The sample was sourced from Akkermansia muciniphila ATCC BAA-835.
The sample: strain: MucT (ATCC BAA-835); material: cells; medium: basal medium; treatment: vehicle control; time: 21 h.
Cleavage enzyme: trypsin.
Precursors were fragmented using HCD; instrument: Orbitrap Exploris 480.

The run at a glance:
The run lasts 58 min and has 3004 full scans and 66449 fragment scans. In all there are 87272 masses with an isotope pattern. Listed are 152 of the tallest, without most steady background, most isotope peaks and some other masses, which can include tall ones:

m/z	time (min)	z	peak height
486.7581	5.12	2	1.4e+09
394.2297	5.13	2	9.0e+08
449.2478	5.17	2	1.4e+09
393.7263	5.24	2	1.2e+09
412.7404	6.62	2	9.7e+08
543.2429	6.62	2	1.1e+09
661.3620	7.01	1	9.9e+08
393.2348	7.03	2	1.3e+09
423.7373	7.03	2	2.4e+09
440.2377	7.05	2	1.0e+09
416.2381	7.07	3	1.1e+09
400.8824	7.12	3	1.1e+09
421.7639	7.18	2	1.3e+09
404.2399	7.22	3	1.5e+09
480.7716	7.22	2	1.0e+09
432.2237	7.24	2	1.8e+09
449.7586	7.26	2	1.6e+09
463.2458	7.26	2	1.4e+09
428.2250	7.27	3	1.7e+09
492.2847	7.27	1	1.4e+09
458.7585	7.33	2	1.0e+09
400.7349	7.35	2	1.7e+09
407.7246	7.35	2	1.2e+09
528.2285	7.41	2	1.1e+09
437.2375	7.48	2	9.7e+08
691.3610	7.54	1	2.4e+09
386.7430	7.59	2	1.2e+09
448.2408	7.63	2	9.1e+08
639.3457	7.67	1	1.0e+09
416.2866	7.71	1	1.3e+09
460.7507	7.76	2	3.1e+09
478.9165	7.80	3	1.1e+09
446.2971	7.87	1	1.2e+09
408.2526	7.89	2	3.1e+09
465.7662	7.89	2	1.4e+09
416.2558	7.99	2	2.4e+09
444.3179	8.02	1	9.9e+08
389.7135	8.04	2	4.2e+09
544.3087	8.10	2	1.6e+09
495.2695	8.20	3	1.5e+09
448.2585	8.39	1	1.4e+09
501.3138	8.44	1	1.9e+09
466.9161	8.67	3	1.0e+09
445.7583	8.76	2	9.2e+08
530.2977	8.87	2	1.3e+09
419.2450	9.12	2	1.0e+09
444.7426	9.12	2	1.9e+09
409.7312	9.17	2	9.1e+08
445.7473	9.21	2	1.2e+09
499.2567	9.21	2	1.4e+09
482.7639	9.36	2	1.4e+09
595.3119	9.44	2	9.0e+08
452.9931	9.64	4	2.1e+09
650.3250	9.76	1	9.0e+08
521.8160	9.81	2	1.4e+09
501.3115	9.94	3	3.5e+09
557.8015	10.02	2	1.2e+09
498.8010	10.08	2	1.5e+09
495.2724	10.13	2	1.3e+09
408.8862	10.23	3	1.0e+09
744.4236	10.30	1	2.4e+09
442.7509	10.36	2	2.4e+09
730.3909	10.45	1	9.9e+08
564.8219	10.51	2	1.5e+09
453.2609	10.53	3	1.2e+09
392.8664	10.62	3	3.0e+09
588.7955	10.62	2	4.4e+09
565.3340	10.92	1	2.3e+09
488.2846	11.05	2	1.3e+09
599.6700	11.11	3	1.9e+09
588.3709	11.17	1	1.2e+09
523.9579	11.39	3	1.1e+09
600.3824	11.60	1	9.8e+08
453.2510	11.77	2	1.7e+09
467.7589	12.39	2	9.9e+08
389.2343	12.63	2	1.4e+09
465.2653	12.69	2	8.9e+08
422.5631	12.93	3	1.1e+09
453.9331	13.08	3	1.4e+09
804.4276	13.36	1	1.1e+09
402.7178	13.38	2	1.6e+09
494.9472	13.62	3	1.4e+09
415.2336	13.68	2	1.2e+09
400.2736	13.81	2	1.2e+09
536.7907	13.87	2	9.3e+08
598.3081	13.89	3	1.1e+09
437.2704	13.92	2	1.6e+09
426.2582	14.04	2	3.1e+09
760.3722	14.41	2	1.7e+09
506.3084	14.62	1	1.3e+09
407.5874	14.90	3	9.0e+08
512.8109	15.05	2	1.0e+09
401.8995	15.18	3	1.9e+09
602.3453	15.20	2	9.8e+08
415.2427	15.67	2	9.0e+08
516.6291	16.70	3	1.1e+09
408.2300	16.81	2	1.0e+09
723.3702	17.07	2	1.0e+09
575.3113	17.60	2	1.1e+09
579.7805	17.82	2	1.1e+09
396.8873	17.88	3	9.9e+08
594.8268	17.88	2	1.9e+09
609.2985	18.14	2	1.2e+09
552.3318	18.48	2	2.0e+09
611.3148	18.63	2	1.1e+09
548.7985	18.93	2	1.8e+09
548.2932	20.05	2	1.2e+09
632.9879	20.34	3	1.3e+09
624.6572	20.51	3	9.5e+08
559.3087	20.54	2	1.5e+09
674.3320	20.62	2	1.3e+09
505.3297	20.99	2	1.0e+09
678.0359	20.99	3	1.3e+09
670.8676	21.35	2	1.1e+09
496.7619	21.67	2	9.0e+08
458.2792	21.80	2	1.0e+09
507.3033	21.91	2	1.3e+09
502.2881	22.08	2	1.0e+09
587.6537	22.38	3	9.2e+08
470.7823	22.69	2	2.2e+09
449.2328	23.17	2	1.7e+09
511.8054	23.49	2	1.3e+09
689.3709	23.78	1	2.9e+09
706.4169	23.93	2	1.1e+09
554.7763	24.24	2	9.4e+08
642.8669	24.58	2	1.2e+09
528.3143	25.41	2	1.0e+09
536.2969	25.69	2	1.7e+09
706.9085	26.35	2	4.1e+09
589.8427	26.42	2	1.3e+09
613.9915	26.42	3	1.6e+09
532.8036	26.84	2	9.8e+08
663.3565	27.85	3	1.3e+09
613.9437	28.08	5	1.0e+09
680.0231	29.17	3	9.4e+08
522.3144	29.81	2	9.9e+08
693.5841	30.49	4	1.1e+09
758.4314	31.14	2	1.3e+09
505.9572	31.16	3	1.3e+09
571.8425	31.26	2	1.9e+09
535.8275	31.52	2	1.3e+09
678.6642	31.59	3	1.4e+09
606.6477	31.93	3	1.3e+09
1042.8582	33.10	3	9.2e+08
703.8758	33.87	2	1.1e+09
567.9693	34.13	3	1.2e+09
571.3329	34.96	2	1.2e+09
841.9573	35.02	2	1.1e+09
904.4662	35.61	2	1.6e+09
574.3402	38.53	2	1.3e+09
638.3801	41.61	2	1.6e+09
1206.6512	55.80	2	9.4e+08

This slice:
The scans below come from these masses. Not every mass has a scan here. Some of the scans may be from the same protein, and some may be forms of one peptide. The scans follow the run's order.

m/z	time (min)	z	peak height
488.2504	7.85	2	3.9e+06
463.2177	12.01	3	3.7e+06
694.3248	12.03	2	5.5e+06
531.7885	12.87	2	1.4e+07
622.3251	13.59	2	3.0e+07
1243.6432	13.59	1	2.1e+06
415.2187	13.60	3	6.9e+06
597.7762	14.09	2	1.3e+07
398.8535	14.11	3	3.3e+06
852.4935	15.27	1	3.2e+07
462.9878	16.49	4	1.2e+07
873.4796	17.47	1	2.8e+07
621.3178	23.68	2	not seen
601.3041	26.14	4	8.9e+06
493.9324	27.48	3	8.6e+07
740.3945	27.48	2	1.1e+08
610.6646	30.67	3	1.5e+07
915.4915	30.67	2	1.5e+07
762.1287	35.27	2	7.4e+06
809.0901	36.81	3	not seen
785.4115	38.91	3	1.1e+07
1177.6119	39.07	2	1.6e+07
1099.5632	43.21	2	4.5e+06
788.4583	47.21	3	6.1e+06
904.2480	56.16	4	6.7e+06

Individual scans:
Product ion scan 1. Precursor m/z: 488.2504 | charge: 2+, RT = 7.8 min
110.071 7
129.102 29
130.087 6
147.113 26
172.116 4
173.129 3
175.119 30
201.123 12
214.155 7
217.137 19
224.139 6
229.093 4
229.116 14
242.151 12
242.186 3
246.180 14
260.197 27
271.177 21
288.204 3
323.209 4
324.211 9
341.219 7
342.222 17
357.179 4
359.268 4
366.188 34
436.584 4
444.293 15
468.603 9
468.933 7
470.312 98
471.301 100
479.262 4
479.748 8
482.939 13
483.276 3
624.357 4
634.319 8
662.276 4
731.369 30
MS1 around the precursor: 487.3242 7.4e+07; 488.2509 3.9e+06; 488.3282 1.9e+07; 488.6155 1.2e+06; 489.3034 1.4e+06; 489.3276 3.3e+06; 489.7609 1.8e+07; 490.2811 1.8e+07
Interpretation: MIPSKEDR
Conf.: strong
Protein: C_GCAxxG_C_C family protein (Amuc_2054, B2UP93)
Assigned peaks:
ion	m/z
y6++	366.188
y1	175.119
y6	731.369
a2	217.137
y5	634.319
y6-H2O++	357.179

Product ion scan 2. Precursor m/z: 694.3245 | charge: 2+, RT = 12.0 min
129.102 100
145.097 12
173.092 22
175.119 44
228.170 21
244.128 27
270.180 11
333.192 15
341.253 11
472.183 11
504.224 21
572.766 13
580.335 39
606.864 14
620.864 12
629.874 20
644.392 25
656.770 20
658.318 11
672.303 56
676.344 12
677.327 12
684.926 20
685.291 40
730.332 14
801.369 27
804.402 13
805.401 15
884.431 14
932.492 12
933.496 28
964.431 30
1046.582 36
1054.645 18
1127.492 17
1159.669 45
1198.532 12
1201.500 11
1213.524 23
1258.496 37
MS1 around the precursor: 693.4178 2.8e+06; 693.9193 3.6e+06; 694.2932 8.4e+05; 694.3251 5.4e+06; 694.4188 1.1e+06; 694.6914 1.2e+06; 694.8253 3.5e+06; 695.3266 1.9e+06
Interpretation: TAAYYASRPCER
Conf.: strong
Protein: C_GCAxxG_C_C family protein (Amuc_2054, B2UP93)
Assigned peaks:
ion	m/z
y1	175.119
y8-NH3	964.431
b3	244.128
y7-NH3	801.369
b11	1213.524
b2	173.092
y4	504.224
y9-NH3	1127.492
y6-NH3	730.332
b8	884.431
y9++	572.766
y10-NH3	1198.532
a2	145.097

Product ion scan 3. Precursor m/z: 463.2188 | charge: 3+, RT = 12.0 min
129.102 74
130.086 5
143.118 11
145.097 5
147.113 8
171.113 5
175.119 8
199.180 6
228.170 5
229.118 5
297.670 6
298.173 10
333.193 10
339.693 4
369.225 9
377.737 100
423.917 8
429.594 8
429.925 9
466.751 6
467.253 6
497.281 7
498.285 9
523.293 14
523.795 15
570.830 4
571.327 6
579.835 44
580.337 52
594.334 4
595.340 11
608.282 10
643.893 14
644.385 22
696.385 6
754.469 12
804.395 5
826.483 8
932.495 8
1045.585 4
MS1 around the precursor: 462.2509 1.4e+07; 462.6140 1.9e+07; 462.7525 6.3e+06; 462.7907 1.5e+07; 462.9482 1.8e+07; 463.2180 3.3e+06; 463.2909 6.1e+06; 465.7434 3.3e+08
Interpretation: TAAYYASRPCER
Conf.: weak
Protein: C_GCAxxG_C_C family protein (Amuc_2054, B2UP93), if the peptide is right
Assigned peaks:
ion	m/z
y10++	608.282
y1	175.119
a2	145.097

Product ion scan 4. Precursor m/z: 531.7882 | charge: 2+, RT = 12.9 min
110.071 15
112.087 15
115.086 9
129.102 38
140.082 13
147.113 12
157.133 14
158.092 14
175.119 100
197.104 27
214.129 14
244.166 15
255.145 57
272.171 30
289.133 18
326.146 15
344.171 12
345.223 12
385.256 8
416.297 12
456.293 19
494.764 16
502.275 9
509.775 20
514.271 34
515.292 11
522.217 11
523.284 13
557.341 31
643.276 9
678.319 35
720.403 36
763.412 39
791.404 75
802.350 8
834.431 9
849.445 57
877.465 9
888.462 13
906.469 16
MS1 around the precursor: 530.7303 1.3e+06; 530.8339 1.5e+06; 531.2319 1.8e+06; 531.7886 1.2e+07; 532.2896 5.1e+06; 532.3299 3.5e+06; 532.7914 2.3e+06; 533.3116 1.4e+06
Interpretation: GREYTALPR
Conf.: very strong
Protein: Uncharacterized protein (Amuc_0606, B2UPG6)
Assigned peaks:
ion	m/z
y1	175.119
b7	791.404
y7	849.445
y2-NH3	255.145
a7	763.412
y6	720.403
b6	678.319
y5	557.341
y2	272.171
b2-NH3	197.104
y4	456.293
y8-NH3++	494.764
b3-NH3	326.146
imm(R-NH3)	112.087
y1-NH3	158.092
b2	214.129
b8	888.462
y3	385.256

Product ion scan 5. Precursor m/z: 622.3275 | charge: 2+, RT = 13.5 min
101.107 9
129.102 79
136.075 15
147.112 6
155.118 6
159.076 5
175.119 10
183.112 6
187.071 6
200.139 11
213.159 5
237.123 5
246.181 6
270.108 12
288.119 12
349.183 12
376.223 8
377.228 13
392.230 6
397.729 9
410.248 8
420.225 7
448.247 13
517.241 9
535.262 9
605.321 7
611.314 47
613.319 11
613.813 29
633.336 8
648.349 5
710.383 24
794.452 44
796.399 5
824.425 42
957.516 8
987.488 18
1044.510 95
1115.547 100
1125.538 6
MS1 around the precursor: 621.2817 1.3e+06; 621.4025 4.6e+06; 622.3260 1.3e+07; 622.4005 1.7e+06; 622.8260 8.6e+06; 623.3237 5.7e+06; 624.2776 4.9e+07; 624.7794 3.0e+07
Interpretation: KAGYNVYVSSR
Conf.: very strong
Protein: ATP phosphoribosyltransferase (hisG, B2UR48)
Assigned peaks:
ion	m/z
y10	1115.547
y9	1044.510
y5	611.314
y7	824.425
precursor-NH3++	613.813
y6	710.383
y8	987.488
imm(Y)	136.075
y4	448.247
y3	349.183
precursor-H2O++	613.319
b2	200.139
y1	175.119
a1	101.107
b5-NH3	517.241
b6	633.336
b4	420.225
b2-NH3	183.112
a4	392.230
b7	796.399

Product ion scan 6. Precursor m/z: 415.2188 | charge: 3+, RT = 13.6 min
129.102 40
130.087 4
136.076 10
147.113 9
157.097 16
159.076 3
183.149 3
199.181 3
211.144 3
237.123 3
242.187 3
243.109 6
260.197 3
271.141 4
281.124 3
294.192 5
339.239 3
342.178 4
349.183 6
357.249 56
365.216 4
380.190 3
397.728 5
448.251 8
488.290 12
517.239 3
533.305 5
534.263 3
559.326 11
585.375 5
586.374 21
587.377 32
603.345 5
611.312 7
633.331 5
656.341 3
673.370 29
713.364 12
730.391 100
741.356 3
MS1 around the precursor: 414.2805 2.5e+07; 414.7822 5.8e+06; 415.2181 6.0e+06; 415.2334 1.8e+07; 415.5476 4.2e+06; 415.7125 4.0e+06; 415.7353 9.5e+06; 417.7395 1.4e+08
Same neutral mass as scan 5, at another charge and at about the same time. Recurring here: that scan's b6, y3, y4 and y5.
Interpretation: KAGYNVYVSSR
Conf.: strong
Protein: ATP phosphoribosyltransferase (hisG, B2UR48)
Assigned peaks:
ion	m/z
imm(Y)	136.076
y4	448.251
y5	611.312
y3	349.183
b6	633.331
b5	534.263
b5-NH3	517.239
Apparently also in the isolation window: VGNAMPLK, 2+, precursor 415.23. Ions: y1 147.113, b2 157.097, y2 260.197, b3 271.141, b4 342.178, y3 357.249, y4 488.290, y5 559.326, y6 673.370, y7 730.391

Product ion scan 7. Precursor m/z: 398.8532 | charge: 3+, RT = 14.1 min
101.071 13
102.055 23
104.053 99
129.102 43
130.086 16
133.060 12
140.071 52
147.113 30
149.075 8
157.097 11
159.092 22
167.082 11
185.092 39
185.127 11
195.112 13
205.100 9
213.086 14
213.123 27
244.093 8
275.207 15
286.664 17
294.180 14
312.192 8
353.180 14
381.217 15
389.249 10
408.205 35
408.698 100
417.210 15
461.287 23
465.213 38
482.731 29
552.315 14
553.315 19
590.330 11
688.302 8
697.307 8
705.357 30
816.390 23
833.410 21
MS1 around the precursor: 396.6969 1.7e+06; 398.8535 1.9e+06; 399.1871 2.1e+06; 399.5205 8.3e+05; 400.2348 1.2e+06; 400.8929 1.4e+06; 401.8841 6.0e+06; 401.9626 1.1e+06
Interpretation: ETMQDEWKK
Conf.: very strong
Protein: ATP phosphoribosyltransferase (hisG, B2UR48)
Assigned peaks:
ion	m/z
y6-NH3++	408.698
imm(M)	104.053
y1-H2O	129.102
y6-H2O++	408.205
y5	705.357
y1	147.113
y7++	482.731
a1	102.055
y3	461.287
y6-NH3	816.390
imm(W)	159.092
y6	833.410
y4-H2O++	286.664
y1-NH3	130.086
y6++	417.210
y2	275.207
y5++	353.180
b2-H2O	213.086
imm(Q)	101.071
y4	590.330
internal QD	244.093

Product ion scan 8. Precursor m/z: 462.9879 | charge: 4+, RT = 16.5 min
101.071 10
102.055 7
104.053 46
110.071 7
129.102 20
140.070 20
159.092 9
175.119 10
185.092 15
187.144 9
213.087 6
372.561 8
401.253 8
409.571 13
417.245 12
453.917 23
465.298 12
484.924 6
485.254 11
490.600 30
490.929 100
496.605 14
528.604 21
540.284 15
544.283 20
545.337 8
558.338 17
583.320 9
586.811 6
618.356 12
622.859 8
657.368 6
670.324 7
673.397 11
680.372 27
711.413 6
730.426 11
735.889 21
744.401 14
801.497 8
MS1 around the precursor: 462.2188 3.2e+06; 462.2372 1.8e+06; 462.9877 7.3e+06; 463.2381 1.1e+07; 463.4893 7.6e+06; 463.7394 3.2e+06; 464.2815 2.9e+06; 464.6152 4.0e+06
Compared with scan 7, the neutral mass is about 654.38 Da heavier. Shifted by that mass, divided by the ion's charge: that scan's y1 to 801.497 (y6 here), y5++ to 680.372 (y10++ here), y6++ to 744.401 (y11++ here).
Interpretation: ETMQDEWKKQKLER
Conf.: very strong
Protein: ATP phosphoribosyltransferase (hisG, B2UR48)
Assigned peaks:
ion	m/z
imm(M)	104.053
y10++	680.372
y10+++	453.917
y11-NH3++	735.889
y8++	558.338
y12+++	540.284
y11+++	496.605
y11++	744.401
y3	417.245
y7++	465.298
y5	673.397
y1	175.119
imm(Q)	101.071
imm(W)	159.092
y6	801.497
y8+++	372.561
y9++	622.859
y6++	401.253
y4	545.337
a1	102.055
b2-H2O	213.087

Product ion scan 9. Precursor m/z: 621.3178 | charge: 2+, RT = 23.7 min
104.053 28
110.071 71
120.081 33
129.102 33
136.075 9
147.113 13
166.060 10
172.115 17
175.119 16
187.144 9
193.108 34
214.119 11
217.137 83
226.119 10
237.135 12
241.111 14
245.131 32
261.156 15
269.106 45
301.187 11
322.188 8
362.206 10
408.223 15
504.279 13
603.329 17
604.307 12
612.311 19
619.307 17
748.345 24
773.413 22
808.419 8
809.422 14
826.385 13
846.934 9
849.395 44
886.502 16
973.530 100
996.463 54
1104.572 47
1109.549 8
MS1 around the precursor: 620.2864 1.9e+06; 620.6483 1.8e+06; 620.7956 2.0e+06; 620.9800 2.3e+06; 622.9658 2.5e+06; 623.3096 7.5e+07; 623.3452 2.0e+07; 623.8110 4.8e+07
Interpretation: HMSLGGEEILR
Conf.: very strong
Protein: Uncharacterized protein (Amuc_0606, B2UPG6)
Assigned peaks:
ion	m/z
y9	973.530
imm(H)	110.071
y10	1104.572
b2	269.106
imm(M)	104.053
y7	773.413
precursor-H2O++	612.311
y8	886.502
y1	175.119
a2	241.111

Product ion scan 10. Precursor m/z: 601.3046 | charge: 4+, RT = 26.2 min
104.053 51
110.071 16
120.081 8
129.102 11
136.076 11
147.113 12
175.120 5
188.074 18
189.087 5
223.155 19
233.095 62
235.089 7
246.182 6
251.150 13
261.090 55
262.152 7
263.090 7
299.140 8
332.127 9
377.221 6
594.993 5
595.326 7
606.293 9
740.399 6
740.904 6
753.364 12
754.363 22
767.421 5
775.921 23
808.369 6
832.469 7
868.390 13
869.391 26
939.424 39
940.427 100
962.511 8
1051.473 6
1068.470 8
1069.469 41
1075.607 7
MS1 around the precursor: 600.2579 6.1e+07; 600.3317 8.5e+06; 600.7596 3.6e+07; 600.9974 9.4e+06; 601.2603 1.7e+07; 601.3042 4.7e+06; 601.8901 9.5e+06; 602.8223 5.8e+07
Interpretation: no confident match
Several fragments fit a peptide of similar m/z: MEADFNDMVK, 2+, precursor 600.26. Ions: y1 147.113, y2 246.182, b2 261.090, b3 332.127, y3 377.221, y5 606.293, y6 753.364, y7 868.390, y8 939.424, y9 1068.470

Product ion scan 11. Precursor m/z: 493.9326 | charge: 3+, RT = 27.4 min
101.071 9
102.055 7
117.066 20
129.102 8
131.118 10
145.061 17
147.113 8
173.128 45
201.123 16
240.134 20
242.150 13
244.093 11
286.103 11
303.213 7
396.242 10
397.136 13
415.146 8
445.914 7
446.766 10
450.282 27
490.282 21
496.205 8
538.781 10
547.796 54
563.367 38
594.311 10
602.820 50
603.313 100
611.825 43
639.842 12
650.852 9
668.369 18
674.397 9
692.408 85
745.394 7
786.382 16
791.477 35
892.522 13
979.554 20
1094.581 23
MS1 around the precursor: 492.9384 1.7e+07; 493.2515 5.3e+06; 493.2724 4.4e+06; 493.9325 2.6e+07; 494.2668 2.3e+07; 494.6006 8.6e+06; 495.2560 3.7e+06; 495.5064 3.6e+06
Interpretation: GSLQDSTVELFRK
Conf.: very strong
Protein: ATP phosphoribosyltransferase (hisG, B2UR48)
Assigned peaks:
ion	m/z
y10-NH3++	603.313
y5	692.408
y9++	547.796
y10-H2O++	602.820
internal SL-CO	173.128
y10++	611.825
y4	563.367
y6	791.477
y3	450.282
y9	1094.581
y8++	490.282
a2	117.066
y8	979.554
b3-H2O	240.134
y11++	668.369
b2	145.061
internal SL	201.123
internal LQ	242.150
y7	892.522
internal QD	244.093
y7++	446.766
y6++	396.242
y5-H2O	674.397
imm(Q)	101.071
y1-H2O	129.102
y1	147.113
y2	303.213
y11+++	445.914
imm(E)	102.055

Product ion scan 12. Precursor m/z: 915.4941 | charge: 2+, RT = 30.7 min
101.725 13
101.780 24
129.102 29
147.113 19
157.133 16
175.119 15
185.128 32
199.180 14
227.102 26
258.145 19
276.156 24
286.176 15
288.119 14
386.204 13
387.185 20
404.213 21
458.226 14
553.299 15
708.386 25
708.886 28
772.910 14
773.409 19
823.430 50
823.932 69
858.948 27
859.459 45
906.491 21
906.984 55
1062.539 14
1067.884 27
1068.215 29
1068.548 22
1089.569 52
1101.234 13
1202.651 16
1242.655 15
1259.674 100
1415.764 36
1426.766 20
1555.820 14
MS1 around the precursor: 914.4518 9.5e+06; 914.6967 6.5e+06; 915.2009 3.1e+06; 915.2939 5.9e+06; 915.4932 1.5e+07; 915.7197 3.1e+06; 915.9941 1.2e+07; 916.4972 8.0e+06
Interpretation: IATEGVGITERWLQEK
Conf.: very strong
Protein: ATP phosphoribosyltransferase (hisG, B2UR48)
Assigned peaks:
ion	m/z
y10	1259.674
y14++ 13C	823.932
precursor-NH3++	906.984
y8	1089.569
y14++	823.430
y12	1415.764
b2	185.128
y1-H2O	129.102
y12++ 13C	708.886
y15++	858.948
y12++	708.386
y2	276.156
precursor-H2O++	906.491
y3	404.213
b13	1426.766
y3-NH3	387.185
y13++ 13C	773.409
y2-H2O	258.145
y1	147.113
a2	157.133
y9	1202.651
y10-NH3	1242.655
b6-H2O	553.299
b3	286.176
y13++	772.910
internal TEG	288.119
y3-H2O	386.204

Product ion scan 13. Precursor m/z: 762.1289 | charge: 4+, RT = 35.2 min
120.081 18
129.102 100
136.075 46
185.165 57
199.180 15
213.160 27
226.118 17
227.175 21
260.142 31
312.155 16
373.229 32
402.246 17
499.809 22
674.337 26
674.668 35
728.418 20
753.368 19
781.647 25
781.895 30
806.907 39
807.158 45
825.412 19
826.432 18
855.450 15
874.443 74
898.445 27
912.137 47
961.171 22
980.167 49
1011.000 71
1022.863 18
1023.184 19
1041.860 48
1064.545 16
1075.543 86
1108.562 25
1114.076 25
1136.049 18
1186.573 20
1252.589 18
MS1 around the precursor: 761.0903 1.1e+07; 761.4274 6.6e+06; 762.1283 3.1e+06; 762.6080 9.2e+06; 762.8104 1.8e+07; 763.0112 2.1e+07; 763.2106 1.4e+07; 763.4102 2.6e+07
Interpretation: IVDTLMTSYPQFIANRETMQDEWKK selected as M+1
Conf.: weak
Protein: ATP phosphoribosyltransferase (hisG, B2UR48), if the peptide is right
Assigned peaks:
ion	m/z
y1-H2O	129.102
y16++	1011.000
a2	185.165
imm(Y)	136.075
y16+++ 13C	674.668
y14++	898.445
b2	213.160
y16+++	674.337
y19++	1186.573
y18++	1136.049
imm(F)	120.081

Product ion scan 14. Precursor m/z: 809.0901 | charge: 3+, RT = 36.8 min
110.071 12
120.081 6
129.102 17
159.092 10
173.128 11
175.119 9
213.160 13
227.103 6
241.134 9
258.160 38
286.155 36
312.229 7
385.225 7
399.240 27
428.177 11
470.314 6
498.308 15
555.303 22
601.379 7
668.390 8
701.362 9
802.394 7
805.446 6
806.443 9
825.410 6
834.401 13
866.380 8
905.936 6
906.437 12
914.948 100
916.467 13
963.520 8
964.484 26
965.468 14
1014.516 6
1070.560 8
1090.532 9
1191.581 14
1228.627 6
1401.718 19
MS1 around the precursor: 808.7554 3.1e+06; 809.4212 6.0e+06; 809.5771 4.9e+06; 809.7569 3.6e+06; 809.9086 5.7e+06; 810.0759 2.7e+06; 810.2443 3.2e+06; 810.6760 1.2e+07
Interpretation: WVLVVPENSPITC(pam)AEDLQGKR
Conf.: moderate
Protein: ATP phosphoribosyltransferase (hisG, B2UR48), if the peptide is right
Assigned peaks:
ion	m/z
y16++	914.948
a2	258.160
b2	286.155
b3	399.240
y17++	964.484
y12	1401.718
b4	498.308
y10	1191.581
internal VL	213.160
y16-NH3++	906.437
internal PENS	428.177
imm(W)	159.092
y12++	701.362
y9	1090.532
y1	175.119
y19++	1070.560
y5	601.379
internal VLV	312.229
a4	470.314
y16-H2O++	905.936
internal PE	227.103

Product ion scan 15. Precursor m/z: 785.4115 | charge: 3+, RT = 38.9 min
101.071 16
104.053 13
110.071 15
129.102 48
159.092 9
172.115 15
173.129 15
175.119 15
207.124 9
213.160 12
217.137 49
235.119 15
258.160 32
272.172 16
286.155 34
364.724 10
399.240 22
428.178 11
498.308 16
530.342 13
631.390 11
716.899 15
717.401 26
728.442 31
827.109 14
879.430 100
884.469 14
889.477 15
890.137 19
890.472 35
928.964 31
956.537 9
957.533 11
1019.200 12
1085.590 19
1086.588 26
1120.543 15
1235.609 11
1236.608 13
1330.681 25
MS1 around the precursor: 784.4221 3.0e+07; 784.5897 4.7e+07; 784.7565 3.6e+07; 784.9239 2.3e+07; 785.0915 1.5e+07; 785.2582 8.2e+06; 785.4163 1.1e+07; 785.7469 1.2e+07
Interpretation: WVLVVPENSPITCAEDLQGKR
Conf.: strong
Protein: ATP phosphoribosyltransferase (hisG, B2UR48)
Assigned peaks:
ion	m/z
y16++	879.430
b2	286.155
a2	258.160
y17++	928.964
y12	1330.681
b3	399.240
imm(Q)	101.071
b4	498.308
y1	175.119
y10	1120.543
internal PENS	428.178
imm(W)	159.092

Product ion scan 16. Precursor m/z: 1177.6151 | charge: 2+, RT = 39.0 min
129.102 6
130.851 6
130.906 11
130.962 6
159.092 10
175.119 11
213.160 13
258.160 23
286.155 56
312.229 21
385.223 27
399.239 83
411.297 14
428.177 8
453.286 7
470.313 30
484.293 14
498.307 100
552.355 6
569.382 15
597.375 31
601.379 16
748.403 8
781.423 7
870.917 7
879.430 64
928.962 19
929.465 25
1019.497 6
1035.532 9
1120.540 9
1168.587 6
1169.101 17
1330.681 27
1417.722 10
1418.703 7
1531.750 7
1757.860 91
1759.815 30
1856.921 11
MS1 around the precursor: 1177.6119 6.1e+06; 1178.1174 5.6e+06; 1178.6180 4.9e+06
The same neutral mass as scan 15, at another charge and at about the same time. The peaks in common include scan 15's b2, b3, b4, y1, y10, y12, y16++ and y17++.
Interpretation: WVLVVPENSPITCAEDLQGKR
Conf.: very strong
Protein: ATP phosphoribosyltransferase (hisG, B2UR48)
Assigned peaks:
ion	m/z
b4	498.307
y16	1757.860
b3	399.239
y16++	879.430
b2	286.155
b5	597.375
a4	470.313
y12	1330.681
y17++ 13C	929.465
a2	258.160
internal VLV	312.229
y17++	928.962
precursor-NH3++	1169.101
y5	601.379
a5	569.382
internal VLVV	411.297
internal VL	213.160
y17	1856.921
y1	175.119
y13	1417.722
imm(W)	159.092
y10	1120.540
internal PENS	428.177
y14	1531.750
y16-NH3++	870.917
y9	1019.497

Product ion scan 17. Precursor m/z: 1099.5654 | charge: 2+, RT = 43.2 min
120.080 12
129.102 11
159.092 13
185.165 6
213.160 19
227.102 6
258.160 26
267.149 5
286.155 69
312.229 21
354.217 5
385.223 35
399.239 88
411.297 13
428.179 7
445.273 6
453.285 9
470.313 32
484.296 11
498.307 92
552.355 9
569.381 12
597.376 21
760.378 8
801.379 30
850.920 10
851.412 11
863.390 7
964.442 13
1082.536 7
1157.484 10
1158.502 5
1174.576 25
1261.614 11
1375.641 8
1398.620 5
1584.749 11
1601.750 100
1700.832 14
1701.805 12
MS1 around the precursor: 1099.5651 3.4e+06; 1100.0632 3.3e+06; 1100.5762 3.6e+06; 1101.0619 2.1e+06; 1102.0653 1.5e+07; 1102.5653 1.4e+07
Compared with scan 15, this peptide measures about 156.10 Da lighter. The peaks in common include scan 15's b2, b3 and b4. Shifted by that mass, divided by the ion's charge: scan 15's y10 to 964.442 (y9 here), y12 to 1174.576 (y11 here), y16++ to 801.379 (y15++ here), y17++ to 850.920 (y16++ here).
Interpretation: WVLVVPENSPITCAEDLQGK
Conf.: very strong
Protein: ATP phosphoribosyltransferase (hisG, B2UR48)
Assigned peaks:
ion	m/z
y15	1601.750
b4	498.307
b3	399.239
b2	286.155
a4	470.313
y15++	801.379
a2	258.160
y11	1174.576
internal VLV	312.229
b5	597.376
internal VL	213.160
y16	1700.832
imm(W)	159.092
internal VLVV	411.297
y9	964.442
a5	569.381
y12	1261.614
y1-H2O	129.102
y16++	850.920
y7	760.378
y13	1375.641
internal PENS	428.179
y8	863.390
internal PE	227.102
internal VL-CO	185.165
y4	445.273

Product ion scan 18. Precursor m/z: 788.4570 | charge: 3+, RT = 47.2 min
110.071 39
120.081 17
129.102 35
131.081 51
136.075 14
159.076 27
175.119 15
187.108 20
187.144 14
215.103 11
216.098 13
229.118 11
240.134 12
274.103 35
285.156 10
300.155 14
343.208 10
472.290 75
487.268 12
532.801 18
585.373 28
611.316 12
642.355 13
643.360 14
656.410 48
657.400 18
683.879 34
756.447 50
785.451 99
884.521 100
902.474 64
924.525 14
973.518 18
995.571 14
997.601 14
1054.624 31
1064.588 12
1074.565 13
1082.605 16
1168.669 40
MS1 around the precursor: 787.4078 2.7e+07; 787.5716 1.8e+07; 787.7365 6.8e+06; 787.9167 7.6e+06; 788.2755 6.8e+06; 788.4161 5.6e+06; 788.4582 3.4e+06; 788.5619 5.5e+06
Interpretation: VGLKMNLPAASLNGLVEALPSLR
Conf.: very strong
Protein: ATP phosphoribosyltransferase (hisG, B2UR48)
Assigned peaks:
ion	m/z
y8	884.521
y7	785.451
y4	472.290
internal AS-CO	131.081
b7	756.447
y6	656.410
y11	1168.669
a2	129.102
b14++	683.879
y10	1054.624
y5	585.373
internal AS	159.076
b11-H2O++	532.801
b11	1082.605
y1	175.119
b10	995.571
internal VEA	300.155
b9	924.525
b6	643.360
y9	997.601
b11-H2O	1064.588
internal LKMN	487.268
internal PAA	240.134
internal VE	229.118
internal LNG	285.156

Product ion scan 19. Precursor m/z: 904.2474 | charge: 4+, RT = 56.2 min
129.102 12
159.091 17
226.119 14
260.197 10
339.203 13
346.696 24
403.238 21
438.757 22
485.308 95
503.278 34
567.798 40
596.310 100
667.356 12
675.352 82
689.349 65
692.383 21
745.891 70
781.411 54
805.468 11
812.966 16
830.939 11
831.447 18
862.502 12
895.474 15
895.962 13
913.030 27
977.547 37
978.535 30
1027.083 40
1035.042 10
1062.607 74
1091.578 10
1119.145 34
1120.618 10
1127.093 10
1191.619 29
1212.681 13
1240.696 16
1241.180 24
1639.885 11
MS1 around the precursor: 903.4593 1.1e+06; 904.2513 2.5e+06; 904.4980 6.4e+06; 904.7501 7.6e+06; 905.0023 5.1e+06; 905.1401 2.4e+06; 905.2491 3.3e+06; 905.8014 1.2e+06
Interpretation: RPTISHLAEEGWLAVETVIDESVVRDIIPQLK
Conf.: strong
Protein: ATP phosphoribosyltransferase (hisG, B2UR48)
Assigned peaks:
ion	m/z
b11++	596.310
y4	485.308
b6-NH3	675.352
y19++	1062.607
b13++	745.891
b12++	689.349
b14++	781.411
b10++	567.798
y18++	1027.083
y17++	977.547
b9++	503.278
y20++	1119.145
b11	1191.619
y16++	913.030
b6++	346.696
b8++	438.757
b7++	403.238
b6	692.383
b15++ 13C	831.447
imm(W)	159.091
y22++	1240.696
y14++	812.966
b16++	895.474
internal PQ	226.119
internal IPQ	339.203
y15++	862.502
y1-H2O	129.102
b15++	830.939
b7	805.468
y2	260.197

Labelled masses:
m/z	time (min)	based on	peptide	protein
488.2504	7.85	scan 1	MIPSKEDR	C_GCAxxG_C_C family protein (B2UP93)
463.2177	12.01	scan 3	TAAYYASRPCER (uncertain)	C_GCAxxG_C_C family protein (B2UP93), if the peptide is right
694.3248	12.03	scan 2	TAAYYASRPCER	C_GCAxxG_C_C family protein (B2UP93)
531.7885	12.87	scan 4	GREYTALPR	Uncharacterized protein (B2UPG6)
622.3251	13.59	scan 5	KAGYNVYVSSR	hisG
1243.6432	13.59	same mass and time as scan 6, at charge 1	KAGYNVYVSSR	hisG
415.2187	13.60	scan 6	KAGYNVYVSSR	hisG
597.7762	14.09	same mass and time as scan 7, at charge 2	ETMQDEWKK	hisG
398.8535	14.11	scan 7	ETMQDEWKK	hisG
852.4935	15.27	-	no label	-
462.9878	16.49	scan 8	ETMQDEWKKQKLER	hisG
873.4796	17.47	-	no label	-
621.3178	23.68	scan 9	HMSLGGEEILR	Uncharacterized protein (B2UPG6)
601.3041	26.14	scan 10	no label	-
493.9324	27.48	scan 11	GSLQDSTVELFRK	hisG
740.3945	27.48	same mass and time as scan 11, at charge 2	GSLQDSTVELFRK	hisG
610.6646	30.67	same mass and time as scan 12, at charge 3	IATEGVGITERWLQEK	hisG
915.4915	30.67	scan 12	IATEGVGITERWLQEK	hisG
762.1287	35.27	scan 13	IVDTLMTSYPQFIANRETMQDEWKK selected as M+1 (uncertain)	hisG, if the peptide is right
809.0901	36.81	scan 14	WVLVVPENSPITC(pam)AEDLQGKR (uncertain)	hisG, if the peptide is right
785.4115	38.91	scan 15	WVLVVPENSPITCAEDLQGKR	hisG
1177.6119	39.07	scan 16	WVLVVPENSPITCAEDLQGKR	hisG
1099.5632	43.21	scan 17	WVLVVPENSPITCAEDLQGK	hisG
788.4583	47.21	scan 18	VGLKMNLPAASLNGLVEALPSLR	hisG
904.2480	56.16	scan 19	RPTISHLAEEGWLAVETVIDESVVRDIIPQLK	hisG

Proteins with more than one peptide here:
- Scans 1 and 2: 2 peptides of C_GCAxxG_C_C family protein (Amuc_2054, B2UP93). These scans cover residues 1-8 and 128-139 of its 171 residues. Scan 3 may belong here too.
- Scans 4 and 9: 2 peptides of Uncharacterized protein (Amuc_0606, B2UPG6). These scans cover residues 48-58 and 78-86 of its 100 residues.
- Scans 5, 6, 7, 8, 11, 12, 15, 16, 17, 18 and 19: 9 peptides of ATP phosphoribosyltransferase (hisG, B2UR48). These scans cover residues 12-34, 99-135, 192-205 and 220-274 of its 291 residues. Scans 13 and 14 may belong here too.